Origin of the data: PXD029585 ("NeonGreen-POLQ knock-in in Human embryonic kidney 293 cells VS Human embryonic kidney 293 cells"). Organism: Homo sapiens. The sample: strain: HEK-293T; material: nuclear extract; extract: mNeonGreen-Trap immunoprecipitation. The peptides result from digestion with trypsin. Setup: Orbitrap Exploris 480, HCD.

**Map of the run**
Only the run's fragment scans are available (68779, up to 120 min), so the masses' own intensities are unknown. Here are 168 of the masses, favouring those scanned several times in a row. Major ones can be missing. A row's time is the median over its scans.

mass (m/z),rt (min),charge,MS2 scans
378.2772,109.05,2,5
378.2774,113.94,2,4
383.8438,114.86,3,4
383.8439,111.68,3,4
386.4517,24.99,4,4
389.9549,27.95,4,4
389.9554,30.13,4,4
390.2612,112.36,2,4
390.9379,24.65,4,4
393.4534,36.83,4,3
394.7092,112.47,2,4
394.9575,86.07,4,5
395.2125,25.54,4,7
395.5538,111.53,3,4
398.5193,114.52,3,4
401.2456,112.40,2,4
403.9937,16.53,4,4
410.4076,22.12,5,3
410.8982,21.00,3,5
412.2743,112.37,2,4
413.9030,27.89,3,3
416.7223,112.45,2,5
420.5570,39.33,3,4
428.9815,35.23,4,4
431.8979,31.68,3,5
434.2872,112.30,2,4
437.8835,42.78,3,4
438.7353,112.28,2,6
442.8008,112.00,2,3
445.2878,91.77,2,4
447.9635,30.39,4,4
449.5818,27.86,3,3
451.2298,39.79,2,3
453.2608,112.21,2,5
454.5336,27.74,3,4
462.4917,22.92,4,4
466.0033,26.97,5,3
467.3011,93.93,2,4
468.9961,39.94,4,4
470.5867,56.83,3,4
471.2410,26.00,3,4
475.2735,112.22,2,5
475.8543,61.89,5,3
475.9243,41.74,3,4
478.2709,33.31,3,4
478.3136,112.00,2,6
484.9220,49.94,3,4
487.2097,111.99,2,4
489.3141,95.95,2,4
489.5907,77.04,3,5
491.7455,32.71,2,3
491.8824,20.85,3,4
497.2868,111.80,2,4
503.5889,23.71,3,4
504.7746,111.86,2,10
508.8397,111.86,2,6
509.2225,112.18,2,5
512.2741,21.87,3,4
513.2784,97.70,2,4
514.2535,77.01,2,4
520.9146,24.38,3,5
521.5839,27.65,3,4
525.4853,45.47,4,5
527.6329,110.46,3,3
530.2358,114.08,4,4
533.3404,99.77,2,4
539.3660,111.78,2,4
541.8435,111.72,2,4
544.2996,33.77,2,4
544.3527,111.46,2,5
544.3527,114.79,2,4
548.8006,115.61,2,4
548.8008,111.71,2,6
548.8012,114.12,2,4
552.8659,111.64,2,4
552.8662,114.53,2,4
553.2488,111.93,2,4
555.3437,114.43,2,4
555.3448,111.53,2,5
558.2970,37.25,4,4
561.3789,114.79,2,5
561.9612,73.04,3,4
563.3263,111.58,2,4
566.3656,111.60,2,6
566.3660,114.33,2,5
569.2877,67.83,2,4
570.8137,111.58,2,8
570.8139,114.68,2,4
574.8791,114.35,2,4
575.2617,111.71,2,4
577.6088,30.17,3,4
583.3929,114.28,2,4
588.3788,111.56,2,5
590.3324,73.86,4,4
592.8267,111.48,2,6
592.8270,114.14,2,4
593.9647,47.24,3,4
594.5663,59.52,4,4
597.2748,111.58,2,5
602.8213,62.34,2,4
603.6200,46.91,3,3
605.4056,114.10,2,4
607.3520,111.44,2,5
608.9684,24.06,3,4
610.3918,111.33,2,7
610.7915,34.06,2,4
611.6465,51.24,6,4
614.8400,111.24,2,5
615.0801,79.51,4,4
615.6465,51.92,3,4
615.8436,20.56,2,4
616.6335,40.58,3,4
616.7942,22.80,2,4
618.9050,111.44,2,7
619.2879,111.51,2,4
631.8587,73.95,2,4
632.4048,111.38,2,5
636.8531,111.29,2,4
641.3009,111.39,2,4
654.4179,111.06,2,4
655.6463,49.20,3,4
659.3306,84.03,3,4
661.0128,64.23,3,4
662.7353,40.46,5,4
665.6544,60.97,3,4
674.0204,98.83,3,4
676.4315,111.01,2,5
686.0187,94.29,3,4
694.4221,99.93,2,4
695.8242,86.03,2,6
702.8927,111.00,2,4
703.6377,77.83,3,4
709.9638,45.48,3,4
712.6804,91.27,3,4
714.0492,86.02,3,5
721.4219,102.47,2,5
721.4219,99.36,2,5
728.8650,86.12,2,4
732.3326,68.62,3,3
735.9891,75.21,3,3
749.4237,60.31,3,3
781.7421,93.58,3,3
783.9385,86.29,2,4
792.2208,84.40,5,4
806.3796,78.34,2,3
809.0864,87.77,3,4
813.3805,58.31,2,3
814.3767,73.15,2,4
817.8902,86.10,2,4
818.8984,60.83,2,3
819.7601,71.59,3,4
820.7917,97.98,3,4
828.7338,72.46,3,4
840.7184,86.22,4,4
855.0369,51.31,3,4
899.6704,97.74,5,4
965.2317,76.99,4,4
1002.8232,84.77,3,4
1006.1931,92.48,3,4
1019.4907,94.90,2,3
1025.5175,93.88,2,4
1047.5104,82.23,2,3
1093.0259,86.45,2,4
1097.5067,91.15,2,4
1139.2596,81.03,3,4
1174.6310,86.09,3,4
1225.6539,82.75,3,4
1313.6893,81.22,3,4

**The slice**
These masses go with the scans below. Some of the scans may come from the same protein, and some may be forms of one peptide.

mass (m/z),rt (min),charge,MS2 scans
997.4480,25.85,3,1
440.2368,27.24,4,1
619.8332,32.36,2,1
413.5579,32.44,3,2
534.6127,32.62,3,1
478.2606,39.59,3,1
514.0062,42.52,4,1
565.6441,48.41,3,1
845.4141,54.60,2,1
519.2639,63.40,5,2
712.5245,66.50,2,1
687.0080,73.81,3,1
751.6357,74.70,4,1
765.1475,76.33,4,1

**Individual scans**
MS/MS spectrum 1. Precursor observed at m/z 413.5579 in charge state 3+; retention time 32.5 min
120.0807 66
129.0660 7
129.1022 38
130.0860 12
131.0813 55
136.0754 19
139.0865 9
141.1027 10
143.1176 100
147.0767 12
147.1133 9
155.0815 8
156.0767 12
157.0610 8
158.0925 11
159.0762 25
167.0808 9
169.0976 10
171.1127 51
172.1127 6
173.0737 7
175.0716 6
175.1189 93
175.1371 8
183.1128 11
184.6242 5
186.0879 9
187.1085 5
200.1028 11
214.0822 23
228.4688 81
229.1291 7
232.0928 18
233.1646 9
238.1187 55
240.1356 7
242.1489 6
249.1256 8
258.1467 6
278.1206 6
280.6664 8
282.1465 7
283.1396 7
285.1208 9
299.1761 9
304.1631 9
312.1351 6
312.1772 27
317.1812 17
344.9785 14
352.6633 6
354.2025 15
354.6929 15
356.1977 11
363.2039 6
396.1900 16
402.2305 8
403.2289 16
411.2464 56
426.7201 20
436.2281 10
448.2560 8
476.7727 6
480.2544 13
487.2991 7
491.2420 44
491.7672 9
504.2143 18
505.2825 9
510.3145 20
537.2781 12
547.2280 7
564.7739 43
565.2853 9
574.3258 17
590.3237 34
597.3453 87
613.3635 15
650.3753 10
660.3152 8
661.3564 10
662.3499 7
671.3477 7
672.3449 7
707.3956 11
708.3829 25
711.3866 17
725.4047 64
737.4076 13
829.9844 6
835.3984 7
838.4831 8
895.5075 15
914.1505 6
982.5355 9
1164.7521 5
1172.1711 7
Shortlist:
1) SAAGGALHSLAGAR [near certain, 99%]
Matched peaks:
131.0813	a2
158.0925	y1-NH3
159.0762	b2
175.1189	y1
229.1291	y2-NH3
356.1977	y7^2+
448.2560	y9^2+
476.7727	y10^2+
487.2991	y5
505.2825	y11^2+
574.3258	y6
711.3866	y7
895.5075	y9

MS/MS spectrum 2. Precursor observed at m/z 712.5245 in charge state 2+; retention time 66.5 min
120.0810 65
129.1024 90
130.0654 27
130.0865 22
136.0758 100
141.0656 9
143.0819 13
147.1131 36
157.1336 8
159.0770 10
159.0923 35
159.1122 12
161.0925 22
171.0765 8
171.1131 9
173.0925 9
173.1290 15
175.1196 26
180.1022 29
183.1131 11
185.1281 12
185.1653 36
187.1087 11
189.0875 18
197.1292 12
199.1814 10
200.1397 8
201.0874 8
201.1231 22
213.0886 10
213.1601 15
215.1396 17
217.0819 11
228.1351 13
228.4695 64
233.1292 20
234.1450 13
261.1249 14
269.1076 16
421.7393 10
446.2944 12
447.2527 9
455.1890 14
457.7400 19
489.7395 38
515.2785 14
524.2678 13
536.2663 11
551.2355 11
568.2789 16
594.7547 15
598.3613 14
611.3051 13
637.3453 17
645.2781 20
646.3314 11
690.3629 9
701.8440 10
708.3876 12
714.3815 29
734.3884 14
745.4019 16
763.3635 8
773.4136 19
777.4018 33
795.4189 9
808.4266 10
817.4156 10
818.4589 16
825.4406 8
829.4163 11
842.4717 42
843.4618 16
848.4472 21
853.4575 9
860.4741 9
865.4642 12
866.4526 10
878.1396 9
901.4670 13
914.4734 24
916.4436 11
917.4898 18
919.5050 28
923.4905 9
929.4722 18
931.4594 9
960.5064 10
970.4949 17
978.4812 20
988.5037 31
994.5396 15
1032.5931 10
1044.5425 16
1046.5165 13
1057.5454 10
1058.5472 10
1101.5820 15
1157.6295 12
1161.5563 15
Shortlist: no peptide assigned
Seems to contain ions of: STTLRVDQSILTGESVSVIK [z=3] - y1 147.1131, b2 189.0875, y4 446.2944, b7 773.4136, y8 818.4589, y9 919.5050, b9 988.5037, y10 1032.5931

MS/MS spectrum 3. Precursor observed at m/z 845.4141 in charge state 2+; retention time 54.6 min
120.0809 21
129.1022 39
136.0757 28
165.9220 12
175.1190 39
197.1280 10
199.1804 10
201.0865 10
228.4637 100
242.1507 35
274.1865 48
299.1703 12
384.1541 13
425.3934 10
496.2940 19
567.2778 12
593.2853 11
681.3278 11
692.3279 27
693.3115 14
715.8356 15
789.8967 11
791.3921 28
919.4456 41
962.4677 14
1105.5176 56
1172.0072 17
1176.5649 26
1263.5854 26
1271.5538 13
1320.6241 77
Shortlist:
1) GALQGSAWQVSSEDVR [near certain, 99%]
Matched peaks:
175.1190	y1
242.1507	b3
274.1865	y2
299.1703	internal-LQG
567.2778	b7-H2O
692.3279	y6
715.8356	y13-H2O^2+
791.3921	y7
919.4456	y8
1105.5176	y9
1176.5649	y10
1263.5854	y11
1320.6241	y12

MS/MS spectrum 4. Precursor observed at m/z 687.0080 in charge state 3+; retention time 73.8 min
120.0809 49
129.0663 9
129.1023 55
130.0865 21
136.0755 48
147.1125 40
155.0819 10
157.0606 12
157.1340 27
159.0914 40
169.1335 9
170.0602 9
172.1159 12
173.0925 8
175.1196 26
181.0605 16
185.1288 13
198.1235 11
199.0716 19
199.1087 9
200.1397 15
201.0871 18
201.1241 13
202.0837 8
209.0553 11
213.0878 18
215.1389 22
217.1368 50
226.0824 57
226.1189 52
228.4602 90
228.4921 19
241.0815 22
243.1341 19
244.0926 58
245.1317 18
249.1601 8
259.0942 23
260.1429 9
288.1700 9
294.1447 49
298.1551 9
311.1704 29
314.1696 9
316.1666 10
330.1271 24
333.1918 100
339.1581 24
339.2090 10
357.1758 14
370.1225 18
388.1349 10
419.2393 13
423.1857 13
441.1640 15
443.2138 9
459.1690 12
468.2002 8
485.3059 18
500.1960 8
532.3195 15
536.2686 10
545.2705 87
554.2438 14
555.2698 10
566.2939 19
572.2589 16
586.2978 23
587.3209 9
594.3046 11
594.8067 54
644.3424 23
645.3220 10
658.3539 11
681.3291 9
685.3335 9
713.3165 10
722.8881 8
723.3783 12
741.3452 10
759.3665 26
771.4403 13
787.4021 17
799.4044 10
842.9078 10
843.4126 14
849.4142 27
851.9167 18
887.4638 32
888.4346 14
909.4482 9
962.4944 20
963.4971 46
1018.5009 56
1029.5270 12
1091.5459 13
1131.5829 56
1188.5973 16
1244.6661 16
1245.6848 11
Shortlist:
1) ENLEEEAIIMKDVPDWK [near certain, 99%]
Matched peaks:
129.1023	y1-H2O
130.0865	y1-NH3
147.1125	y1
159.0914	imm W
226.0824	b2-H2O
244.0926	b2
314.1696	internal-EAI
316.1666	y2-NH3
330.1271	internal-EEA
333.1918	y2
357.1758	b3
370.1225	internal-EEE-H2O
388.1349	internal-EEE
443.2138	internal-EEAI
459.1690	internal-EEEA
545.2705	y4
566.2939	y9^2+
644.3424	y5
658.3539	y11^2+
681.3291	precursor-NH3^3+
759.3665	y6
787.4021	y13^2+
842.9078	y14-H2O^2+
843.4126	y14-NH3^2+
851.9167	y14^2+
887.4638	y7
1018.5009	y8
1131.5829	y9
1244.6661	y10
Likely co-fragmented peptide: ALPQLSDDIPFR [z=2] - y1 175.1196, b2 185.1288, y3 419.2393, y4 532.3195, y7 849.4142, y8 962.4944

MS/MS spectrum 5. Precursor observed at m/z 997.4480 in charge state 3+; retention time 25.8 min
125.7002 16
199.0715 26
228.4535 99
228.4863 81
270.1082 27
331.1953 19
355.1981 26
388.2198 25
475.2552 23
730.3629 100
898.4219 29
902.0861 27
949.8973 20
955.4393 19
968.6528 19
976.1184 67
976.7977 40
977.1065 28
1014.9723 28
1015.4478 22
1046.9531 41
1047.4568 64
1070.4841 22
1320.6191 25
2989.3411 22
Shortlist:
1) [+42.0106]-SSAPEKQQPPHGGGGGGGGGGGAAM[+15.9949]DPASSGPSK [toss-up, 60%]
Matched peaks:
199.0715	b2-H2O
270.1082	b3-H2O
331.1953	y3
355.1981	internal-PEK
388.2198	y4
475.2552	y5
730.3629	y8
898.4219	b8
949.8973	y24^2+
955.4393	b23-H2O^2+
1046.9531	y26^2+
1047.4568	y26^2+ M+1

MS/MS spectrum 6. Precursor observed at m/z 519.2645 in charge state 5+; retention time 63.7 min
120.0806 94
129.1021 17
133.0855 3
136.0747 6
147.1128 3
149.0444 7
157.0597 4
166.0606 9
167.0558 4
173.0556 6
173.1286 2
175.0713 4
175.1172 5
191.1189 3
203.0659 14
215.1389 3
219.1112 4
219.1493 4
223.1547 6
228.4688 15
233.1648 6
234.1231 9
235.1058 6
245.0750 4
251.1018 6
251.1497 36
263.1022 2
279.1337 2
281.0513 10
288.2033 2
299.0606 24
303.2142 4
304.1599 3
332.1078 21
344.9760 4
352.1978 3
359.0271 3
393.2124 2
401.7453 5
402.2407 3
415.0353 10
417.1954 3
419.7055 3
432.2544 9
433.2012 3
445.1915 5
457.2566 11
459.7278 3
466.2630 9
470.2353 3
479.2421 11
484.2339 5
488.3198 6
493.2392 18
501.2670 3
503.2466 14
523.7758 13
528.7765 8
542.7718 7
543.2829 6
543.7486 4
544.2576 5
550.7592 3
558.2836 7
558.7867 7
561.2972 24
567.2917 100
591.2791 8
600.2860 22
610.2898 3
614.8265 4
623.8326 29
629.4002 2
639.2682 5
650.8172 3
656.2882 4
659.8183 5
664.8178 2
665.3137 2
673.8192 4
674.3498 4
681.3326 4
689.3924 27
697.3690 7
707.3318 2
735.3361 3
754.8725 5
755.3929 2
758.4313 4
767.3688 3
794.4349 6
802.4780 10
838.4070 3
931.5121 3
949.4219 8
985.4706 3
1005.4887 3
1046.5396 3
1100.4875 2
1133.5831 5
Shortlist: unassigned

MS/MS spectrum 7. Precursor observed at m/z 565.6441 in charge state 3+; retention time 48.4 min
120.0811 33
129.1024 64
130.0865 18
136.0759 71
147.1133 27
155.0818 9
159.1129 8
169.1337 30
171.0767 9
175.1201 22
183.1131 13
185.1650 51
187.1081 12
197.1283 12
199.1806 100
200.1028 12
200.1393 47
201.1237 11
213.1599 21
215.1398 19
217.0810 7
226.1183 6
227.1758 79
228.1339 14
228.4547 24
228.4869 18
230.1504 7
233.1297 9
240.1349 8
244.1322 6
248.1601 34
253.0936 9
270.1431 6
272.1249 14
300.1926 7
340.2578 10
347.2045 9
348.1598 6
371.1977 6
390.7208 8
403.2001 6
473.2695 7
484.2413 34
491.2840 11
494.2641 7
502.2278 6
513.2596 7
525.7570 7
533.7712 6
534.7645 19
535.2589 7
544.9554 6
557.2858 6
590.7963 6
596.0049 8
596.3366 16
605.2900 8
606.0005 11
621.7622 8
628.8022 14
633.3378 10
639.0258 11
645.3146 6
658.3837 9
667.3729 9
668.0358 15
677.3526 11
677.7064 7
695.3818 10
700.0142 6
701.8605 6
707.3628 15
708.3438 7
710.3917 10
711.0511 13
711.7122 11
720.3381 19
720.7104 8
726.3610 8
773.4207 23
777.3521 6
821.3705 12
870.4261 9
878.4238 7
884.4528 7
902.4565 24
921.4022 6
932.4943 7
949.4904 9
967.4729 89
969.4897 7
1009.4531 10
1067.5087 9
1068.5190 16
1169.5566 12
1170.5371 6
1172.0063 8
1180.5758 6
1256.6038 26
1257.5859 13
Shortlist:
1) LLIVSTTPYSEKDTK [near certain, 99%]
Matched peaks:
129.1024	y1-H2O
130.0865	y1-NH3
136.0759	imm Y
147.1133	y1
199.1806	a2
227.1758	b2
230.1504	y2-H2O
248.1601	y2
300.1926	internal-IVS
340.2578	b3
473.2695	y4-H2O
484.2413	y8^2+
491.2840	y4
525.7570	y9-H2O^2+
534.7645	y9^2+
605.2900	internal-PYSEK
628.8022	y11^2+
707.3628	y6
726.3610	y13-NH3^2+
870.4261	y7
967.4729	y8
1068.5190	y9
1169.5566	y10
1256.6038	y11

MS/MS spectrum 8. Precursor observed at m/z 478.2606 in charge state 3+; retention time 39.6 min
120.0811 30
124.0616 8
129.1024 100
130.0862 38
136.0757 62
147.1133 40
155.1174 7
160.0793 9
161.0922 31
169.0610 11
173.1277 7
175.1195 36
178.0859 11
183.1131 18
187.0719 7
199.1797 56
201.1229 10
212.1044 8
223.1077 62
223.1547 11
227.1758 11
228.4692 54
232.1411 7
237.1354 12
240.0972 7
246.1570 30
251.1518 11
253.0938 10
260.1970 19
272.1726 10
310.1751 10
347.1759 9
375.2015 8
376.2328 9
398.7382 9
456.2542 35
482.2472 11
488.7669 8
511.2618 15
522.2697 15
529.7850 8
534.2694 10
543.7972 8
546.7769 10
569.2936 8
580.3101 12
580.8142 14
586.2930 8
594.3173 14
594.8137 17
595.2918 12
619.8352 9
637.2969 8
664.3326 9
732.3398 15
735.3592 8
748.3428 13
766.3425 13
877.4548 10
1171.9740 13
Shortlist:
1) RRLQIEDFEAR [near certain, 99%]
Matched peaks:
120.0811	imm F
175.1195	y1
246.1570	y2
375.2015	y3
398.7382	b6^2+
456.2542	b7^2+
522.2697	y4
529.7850	b8^2+
594.3173	b9^2+
594.8137	b9^2+ M+1
637.2969	y5
766.3425	y6

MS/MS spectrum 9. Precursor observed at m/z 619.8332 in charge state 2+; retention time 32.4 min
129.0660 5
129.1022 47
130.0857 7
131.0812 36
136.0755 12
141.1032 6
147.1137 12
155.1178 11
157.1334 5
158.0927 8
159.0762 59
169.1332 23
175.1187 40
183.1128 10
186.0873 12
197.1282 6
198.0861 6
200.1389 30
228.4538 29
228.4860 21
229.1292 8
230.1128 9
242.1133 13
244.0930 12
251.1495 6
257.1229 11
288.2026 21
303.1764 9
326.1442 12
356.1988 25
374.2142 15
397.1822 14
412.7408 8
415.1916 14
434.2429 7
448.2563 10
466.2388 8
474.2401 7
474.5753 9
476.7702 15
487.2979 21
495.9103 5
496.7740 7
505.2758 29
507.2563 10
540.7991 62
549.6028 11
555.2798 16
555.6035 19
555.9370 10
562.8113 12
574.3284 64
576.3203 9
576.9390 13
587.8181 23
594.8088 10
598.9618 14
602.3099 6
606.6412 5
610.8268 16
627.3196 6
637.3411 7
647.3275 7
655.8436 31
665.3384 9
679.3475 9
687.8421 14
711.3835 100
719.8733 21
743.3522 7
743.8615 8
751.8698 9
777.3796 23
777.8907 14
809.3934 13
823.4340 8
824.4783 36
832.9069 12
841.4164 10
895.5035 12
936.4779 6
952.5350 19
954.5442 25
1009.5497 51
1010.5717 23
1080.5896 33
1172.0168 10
The same neutral mass as scan 1, at another charge and at about the same time. Recurring here: scan 1's y5, y6, y7, y7^2+, y9, y9^2+, y10^2+ and y11^2+.
Shortlist:
1) SAAGGALHSLAGAR [near certain, 99%]
Matched peaks:
129.0660	internal-AG
131.0812	a2
158.0927	y1-NH3
159.0762	b2
175.1187	y1
186.0873	internal-AGG
229.1292	y2-NH3
230.1128	b3
251.1495	internal-LH
257.1229	internal-AAGG
303.1764	y3
326.1442	b5-H2O
356.1988	y7^2+
374.2142	y4
397.1822	b6-H2O
412.7408	y8^2+
415.1916	b6
448.2563	y9^2+
476.7702	y10^2+
487.2979	y5
496.7740	y11-NH3^2+
505.2758	y11^2+
540.7991	y12^2+
574.3284	y6
576.3203	y13^2+
610.8268	precursor-H2O^2+
637.3411	a8
647.3275	b8-H2O
665.3384	b8
711.3835	y7
824.4783	y8
895.5035	y9
936.4779	b11
952.5350	y10
1009.5497	y11
1080.5896	y12

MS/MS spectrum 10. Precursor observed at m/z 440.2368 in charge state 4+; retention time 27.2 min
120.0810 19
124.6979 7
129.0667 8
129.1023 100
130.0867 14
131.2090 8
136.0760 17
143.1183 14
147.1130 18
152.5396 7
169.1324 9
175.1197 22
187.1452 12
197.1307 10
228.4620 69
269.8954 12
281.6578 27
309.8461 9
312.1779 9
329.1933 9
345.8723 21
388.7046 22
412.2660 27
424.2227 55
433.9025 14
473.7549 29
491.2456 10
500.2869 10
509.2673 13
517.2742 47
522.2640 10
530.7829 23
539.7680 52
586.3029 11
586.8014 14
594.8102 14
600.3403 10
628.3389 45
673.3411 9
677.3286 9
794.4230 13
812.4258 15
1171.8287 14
Shortlist:
1) TLREAGPSVAVDSSGRR [near certain, 99%]
Matched peaks:
130.0867	y3^3+
175.1197	y1
187.1452	a2
197.1307	b2-H2O
281.6578	y5^2+
388.7046	y7^2+
424.2227	y8^2+
473.7549	y9^2+
500.2869	b4
517.2742	y10^2+
628.3389	b6
677.3286	y6
794.4230	b8-H2O
812.4258	b8

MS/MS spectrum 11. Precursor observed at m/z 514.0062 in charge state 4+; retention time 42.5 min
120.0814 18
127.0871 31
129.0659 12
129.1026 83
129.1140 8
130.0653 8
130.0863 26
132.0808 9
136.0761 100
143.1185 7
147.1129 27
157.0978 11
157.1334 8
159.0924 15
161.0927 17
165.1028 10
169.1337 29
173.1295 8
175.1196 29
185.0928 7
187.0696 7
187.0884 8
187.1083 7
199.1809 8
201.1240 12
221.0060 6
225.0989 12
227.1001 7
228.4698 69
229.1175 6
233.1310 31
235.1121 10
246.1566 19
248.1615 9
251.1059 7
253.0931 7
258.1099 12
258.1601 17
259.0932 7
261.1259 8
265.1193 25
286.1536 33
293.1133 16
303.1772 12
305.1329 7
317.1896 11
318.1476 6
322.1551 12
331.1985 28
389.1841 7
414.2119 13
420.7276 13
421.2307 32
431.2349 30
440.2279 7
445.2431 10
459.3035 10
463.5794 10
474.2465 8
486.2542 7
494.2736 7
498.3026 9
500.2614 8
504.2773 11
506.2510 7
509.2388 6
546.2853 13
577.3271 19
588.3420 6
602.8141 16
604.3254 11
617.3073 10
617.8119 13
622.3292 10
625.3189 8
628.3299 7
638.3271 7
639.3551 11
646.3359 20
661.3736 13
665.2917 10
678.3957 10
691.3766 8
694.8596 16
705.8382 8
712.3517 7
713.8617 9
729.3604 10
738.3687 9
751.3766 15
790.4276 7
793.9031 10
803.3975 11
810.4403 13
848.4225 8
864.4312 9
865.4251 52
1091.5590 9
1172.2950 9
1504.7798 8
Shortlist:
1) VWYESPSLGSHSTYKPSK [near certain, 99%]
Matched peaks:
129.1026	y1-H2O
130.0863	y1-NH3
136.0761	imm Y
147.1129	y1
157.0978	y3-H2O^2+
159.0924	imm W
258.1601	a2
286.1536	b2
331.1985	y3
421.2307	a3
463.5794	y13^3+
474.2465	y8^2+
546.2853	y10^2+
602.8141	y11^2+
646.3359	y12^2+
665.2917	b5
694.8596	y13^2+
729.3604	y14-H2O^2+
738.3687	y14^2+
793.9031	y15-H2O^2+
810.4403	y7
1091.5590	y10

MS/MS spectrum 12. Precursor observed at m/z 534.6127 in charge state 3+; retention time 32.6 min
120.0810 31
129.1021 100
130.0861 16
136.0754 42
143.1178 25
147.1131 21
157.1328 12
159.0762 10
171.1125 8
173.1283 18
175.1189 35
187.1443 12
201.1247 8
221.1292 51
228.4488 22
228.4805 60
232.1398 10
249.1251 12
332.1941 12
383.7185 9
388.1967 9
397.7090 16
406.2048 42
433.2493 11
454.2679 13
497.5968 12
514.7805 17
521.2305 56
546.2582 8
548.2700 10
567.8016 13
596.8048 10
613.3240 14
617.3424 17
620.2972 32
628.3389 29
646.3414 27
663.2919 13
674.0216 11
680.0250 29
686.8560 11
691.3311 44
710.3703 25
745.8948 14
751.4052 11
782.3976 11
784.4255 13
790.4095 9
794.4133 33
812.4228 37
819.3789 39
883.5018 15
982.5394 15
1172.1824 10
Compared with scan 10, this peptide measures about 156.10 Da lighter. The peaks in common include scan 10's b6, b8 and y1. Moved by the same mass: that scan's y6 to 521.2305 (y5 here).
Shortlist:
1) TLREAGPSVAVDSSGR [near certain, 99%]
Matched peaks:
175.1189	y1
187.1443	a2
232.1398	y2
388.1967	y4-H2O
397.7090	b8-H2O^2+
406.2048	y4
454.2679	internal-PSVAV
521.2305	y5
620.2972	y6
628.3389	b6
691.3311	y7
784.4255	a8
790.4095	y8
794.4133	b8-H2O
812.4228	b8
982.5394	b10

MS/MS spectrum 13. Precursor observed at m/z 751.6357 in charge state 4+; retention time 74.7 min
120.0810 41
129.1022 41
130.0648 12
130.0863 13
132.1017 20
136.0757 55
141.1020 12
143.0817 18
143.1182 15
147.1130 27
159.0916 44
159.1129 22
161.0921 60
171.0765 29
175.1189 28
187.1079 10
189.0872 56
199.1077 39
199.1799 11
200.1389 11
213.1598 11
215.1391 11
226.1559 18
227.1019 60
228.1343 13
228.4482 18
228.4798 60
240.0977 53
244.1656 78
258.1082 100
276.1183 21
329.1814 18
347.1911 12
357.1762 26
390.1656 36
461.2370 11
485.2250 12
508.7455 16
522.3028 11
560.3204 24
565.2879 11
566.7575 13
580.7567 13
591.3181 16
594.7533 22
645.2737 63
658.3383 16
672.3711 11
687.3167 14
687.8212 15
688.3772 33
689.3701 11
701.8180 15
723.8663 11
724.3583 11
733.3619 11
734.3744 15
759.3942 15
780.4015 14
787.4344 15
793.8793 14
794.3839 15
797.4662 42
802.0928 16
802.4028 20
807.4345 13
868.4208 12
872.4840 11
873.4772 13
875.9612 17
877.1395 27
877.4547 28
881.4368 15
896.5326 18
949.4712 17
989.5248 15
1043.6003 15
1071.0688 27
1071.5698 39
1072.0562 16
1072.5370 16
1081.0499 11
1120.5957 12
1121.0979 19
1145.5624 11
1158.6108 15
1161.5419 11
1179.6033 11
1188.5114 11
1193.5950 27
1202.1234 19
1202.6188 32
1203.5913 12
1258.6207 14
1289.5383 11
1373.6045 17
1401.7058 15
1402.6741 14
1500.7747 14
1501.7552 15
Shortlist:
1) TSSVPEYVYNLHLVENDFVGGRSPVPK [near certain, 99%]
Matched peaks:
120.0810	imm F
129.1022	y1-H2O
130.0863	y1-NH3
136.0757	imm Y
147.1130	y1
161.0921	a2
171.0765	b2-H2O
189.0872	b2
226.1559	y2-H2O
228.4798	y6^3+
244.1656	y2
258.1082	b3-H2O
276.1183	b3
357.1762	b4-H2O
390.1656	internal-PEY
522.3028	y10^2+
687.3167	b12-NH3^2+
687.8212	b12-NH3^2+ M+1
797.4662	y8
807.4345	y15^2+
875.9612	y16^2+
896.5326	y9
989.5248	y18^2+
1043.6003	y10
1071.0688	y19^2+
1071.5698	y19^2+ M+1
1120.5957	y20^2+
1121.0979	y20^2+ M+1
1158.6108	y11
1202.1234	y21^2+
1202.6188	y21^2+ M+1
1401.7058	y13
1500.7747	y14

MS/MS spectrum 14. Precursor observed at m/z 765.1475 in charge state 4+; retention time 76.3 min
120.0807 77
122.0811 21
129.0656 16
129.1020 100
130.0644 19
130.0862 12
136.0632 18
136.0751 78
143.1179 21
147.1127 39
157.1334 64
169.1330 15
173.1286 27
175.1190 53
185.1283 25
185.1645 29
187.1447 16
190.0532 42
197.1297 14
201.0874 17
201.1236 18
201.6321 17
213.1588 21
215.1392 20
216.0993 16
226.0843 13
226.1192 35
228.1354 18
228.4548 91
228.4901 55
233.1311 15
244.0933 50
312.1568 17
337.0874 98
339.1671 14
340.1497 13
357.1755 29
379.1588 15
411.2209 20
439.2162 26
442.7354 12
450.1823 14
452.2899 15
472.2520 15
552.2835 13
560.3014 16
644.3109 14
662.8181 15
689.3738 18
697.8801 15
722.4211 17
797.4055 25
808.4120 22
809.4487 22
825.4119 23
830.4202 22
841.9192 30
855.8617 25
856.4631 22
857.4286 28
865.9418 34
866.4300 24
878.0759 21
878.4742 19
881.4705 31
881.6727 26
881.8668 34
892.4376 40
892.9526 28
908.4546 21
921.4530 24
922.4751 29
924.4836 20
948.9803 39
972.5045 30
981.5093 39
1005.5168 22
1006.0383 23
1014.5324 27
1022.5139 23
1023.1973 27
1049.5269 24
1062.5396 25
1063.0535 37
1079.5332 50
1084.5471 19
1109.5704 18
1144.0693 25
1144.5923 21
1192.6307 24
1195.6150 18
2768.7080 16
Shortlist:
1) QDIVLTTYNILTHDYGTKGDSPLHSIR [near certain, 99%]
Matched peaks:
136.0751	imm Y
175.1190	y1
216.0993	a2
226.0843	b2-H2O
244.0933	b2
339.1671	b3-H2O
340.1497	b3-NH3
357.1755	b3
379.1588	internal-TYN
439.2162	b4-NH3
722.4211	y6
809.4487	y7
830.4202	y22^3+
841.9192	y15^2+
892.4376	y16^2+
924.4836	y8
948.9803	y17^2+
981.5093	y9
1005.5168	y18^2+
1062.5396	y19^2+
1144.0693	y20^2+
1144.5923	b10-NH3
1192.6307	y11-H2O

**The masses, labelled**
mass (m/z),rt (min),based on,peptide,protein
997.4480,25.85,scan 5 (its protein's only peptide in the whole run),[+42.0106]-SSAPEKQQPPHGGGGGGGGGGGAAM[+15.9949]DPASSGPSK (uncertain),"FOXF1, if the peptide is right (rests on one peptide)"
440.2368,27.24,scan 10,TLREAGPSVAVDSSGRR,PKP2
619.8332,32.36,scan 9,SAAGGALHSLAGAR,PEX10
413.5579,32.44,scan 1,SAAGGALHSLAGAR,PEX10
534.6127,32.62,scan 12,TLREAGPSVAVDSSGR,PKP2
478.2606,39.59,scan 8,RRLQIEDFEAR,NDUFA13
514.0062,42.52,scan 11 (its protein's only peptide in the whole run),VWYESPSLGSHSTYKPSK,RBFA (rests on one peptide)
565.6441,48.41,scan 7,LLIVSTTPYSEKDTK,RUVBL2
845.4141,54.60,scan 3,GALQGSAWQVSSEDVR,LAS1L
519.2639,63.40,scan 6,not assigned,-
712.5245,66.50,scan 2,not assigned,-
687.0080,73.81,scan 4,ENLEEEAIIMKDVPDWK,NDUFA13
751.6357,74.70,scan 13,TSSVPEYVYNLHLVENDFVGGRSPVPK,PKP2
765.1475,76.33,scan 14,QDIVLTTYNILTHDYGTKGDSPLHSIR,HLTF

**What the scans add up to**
- Scans 4 and 8: 2 peptides of NADH dehydrogenase [ubiquinone] 1 alpha subcomplex subunit 13 (NDUFA13, Q9P0J0). These scans cover residues 58-68 and 89-105 of its 144 residues.
- Scans 10, 12 and 13: 3 peptides of Plakophilin-2 (PKP2, Q99959). These scans cover residues 80-106 and 300-316 of its 881 residues.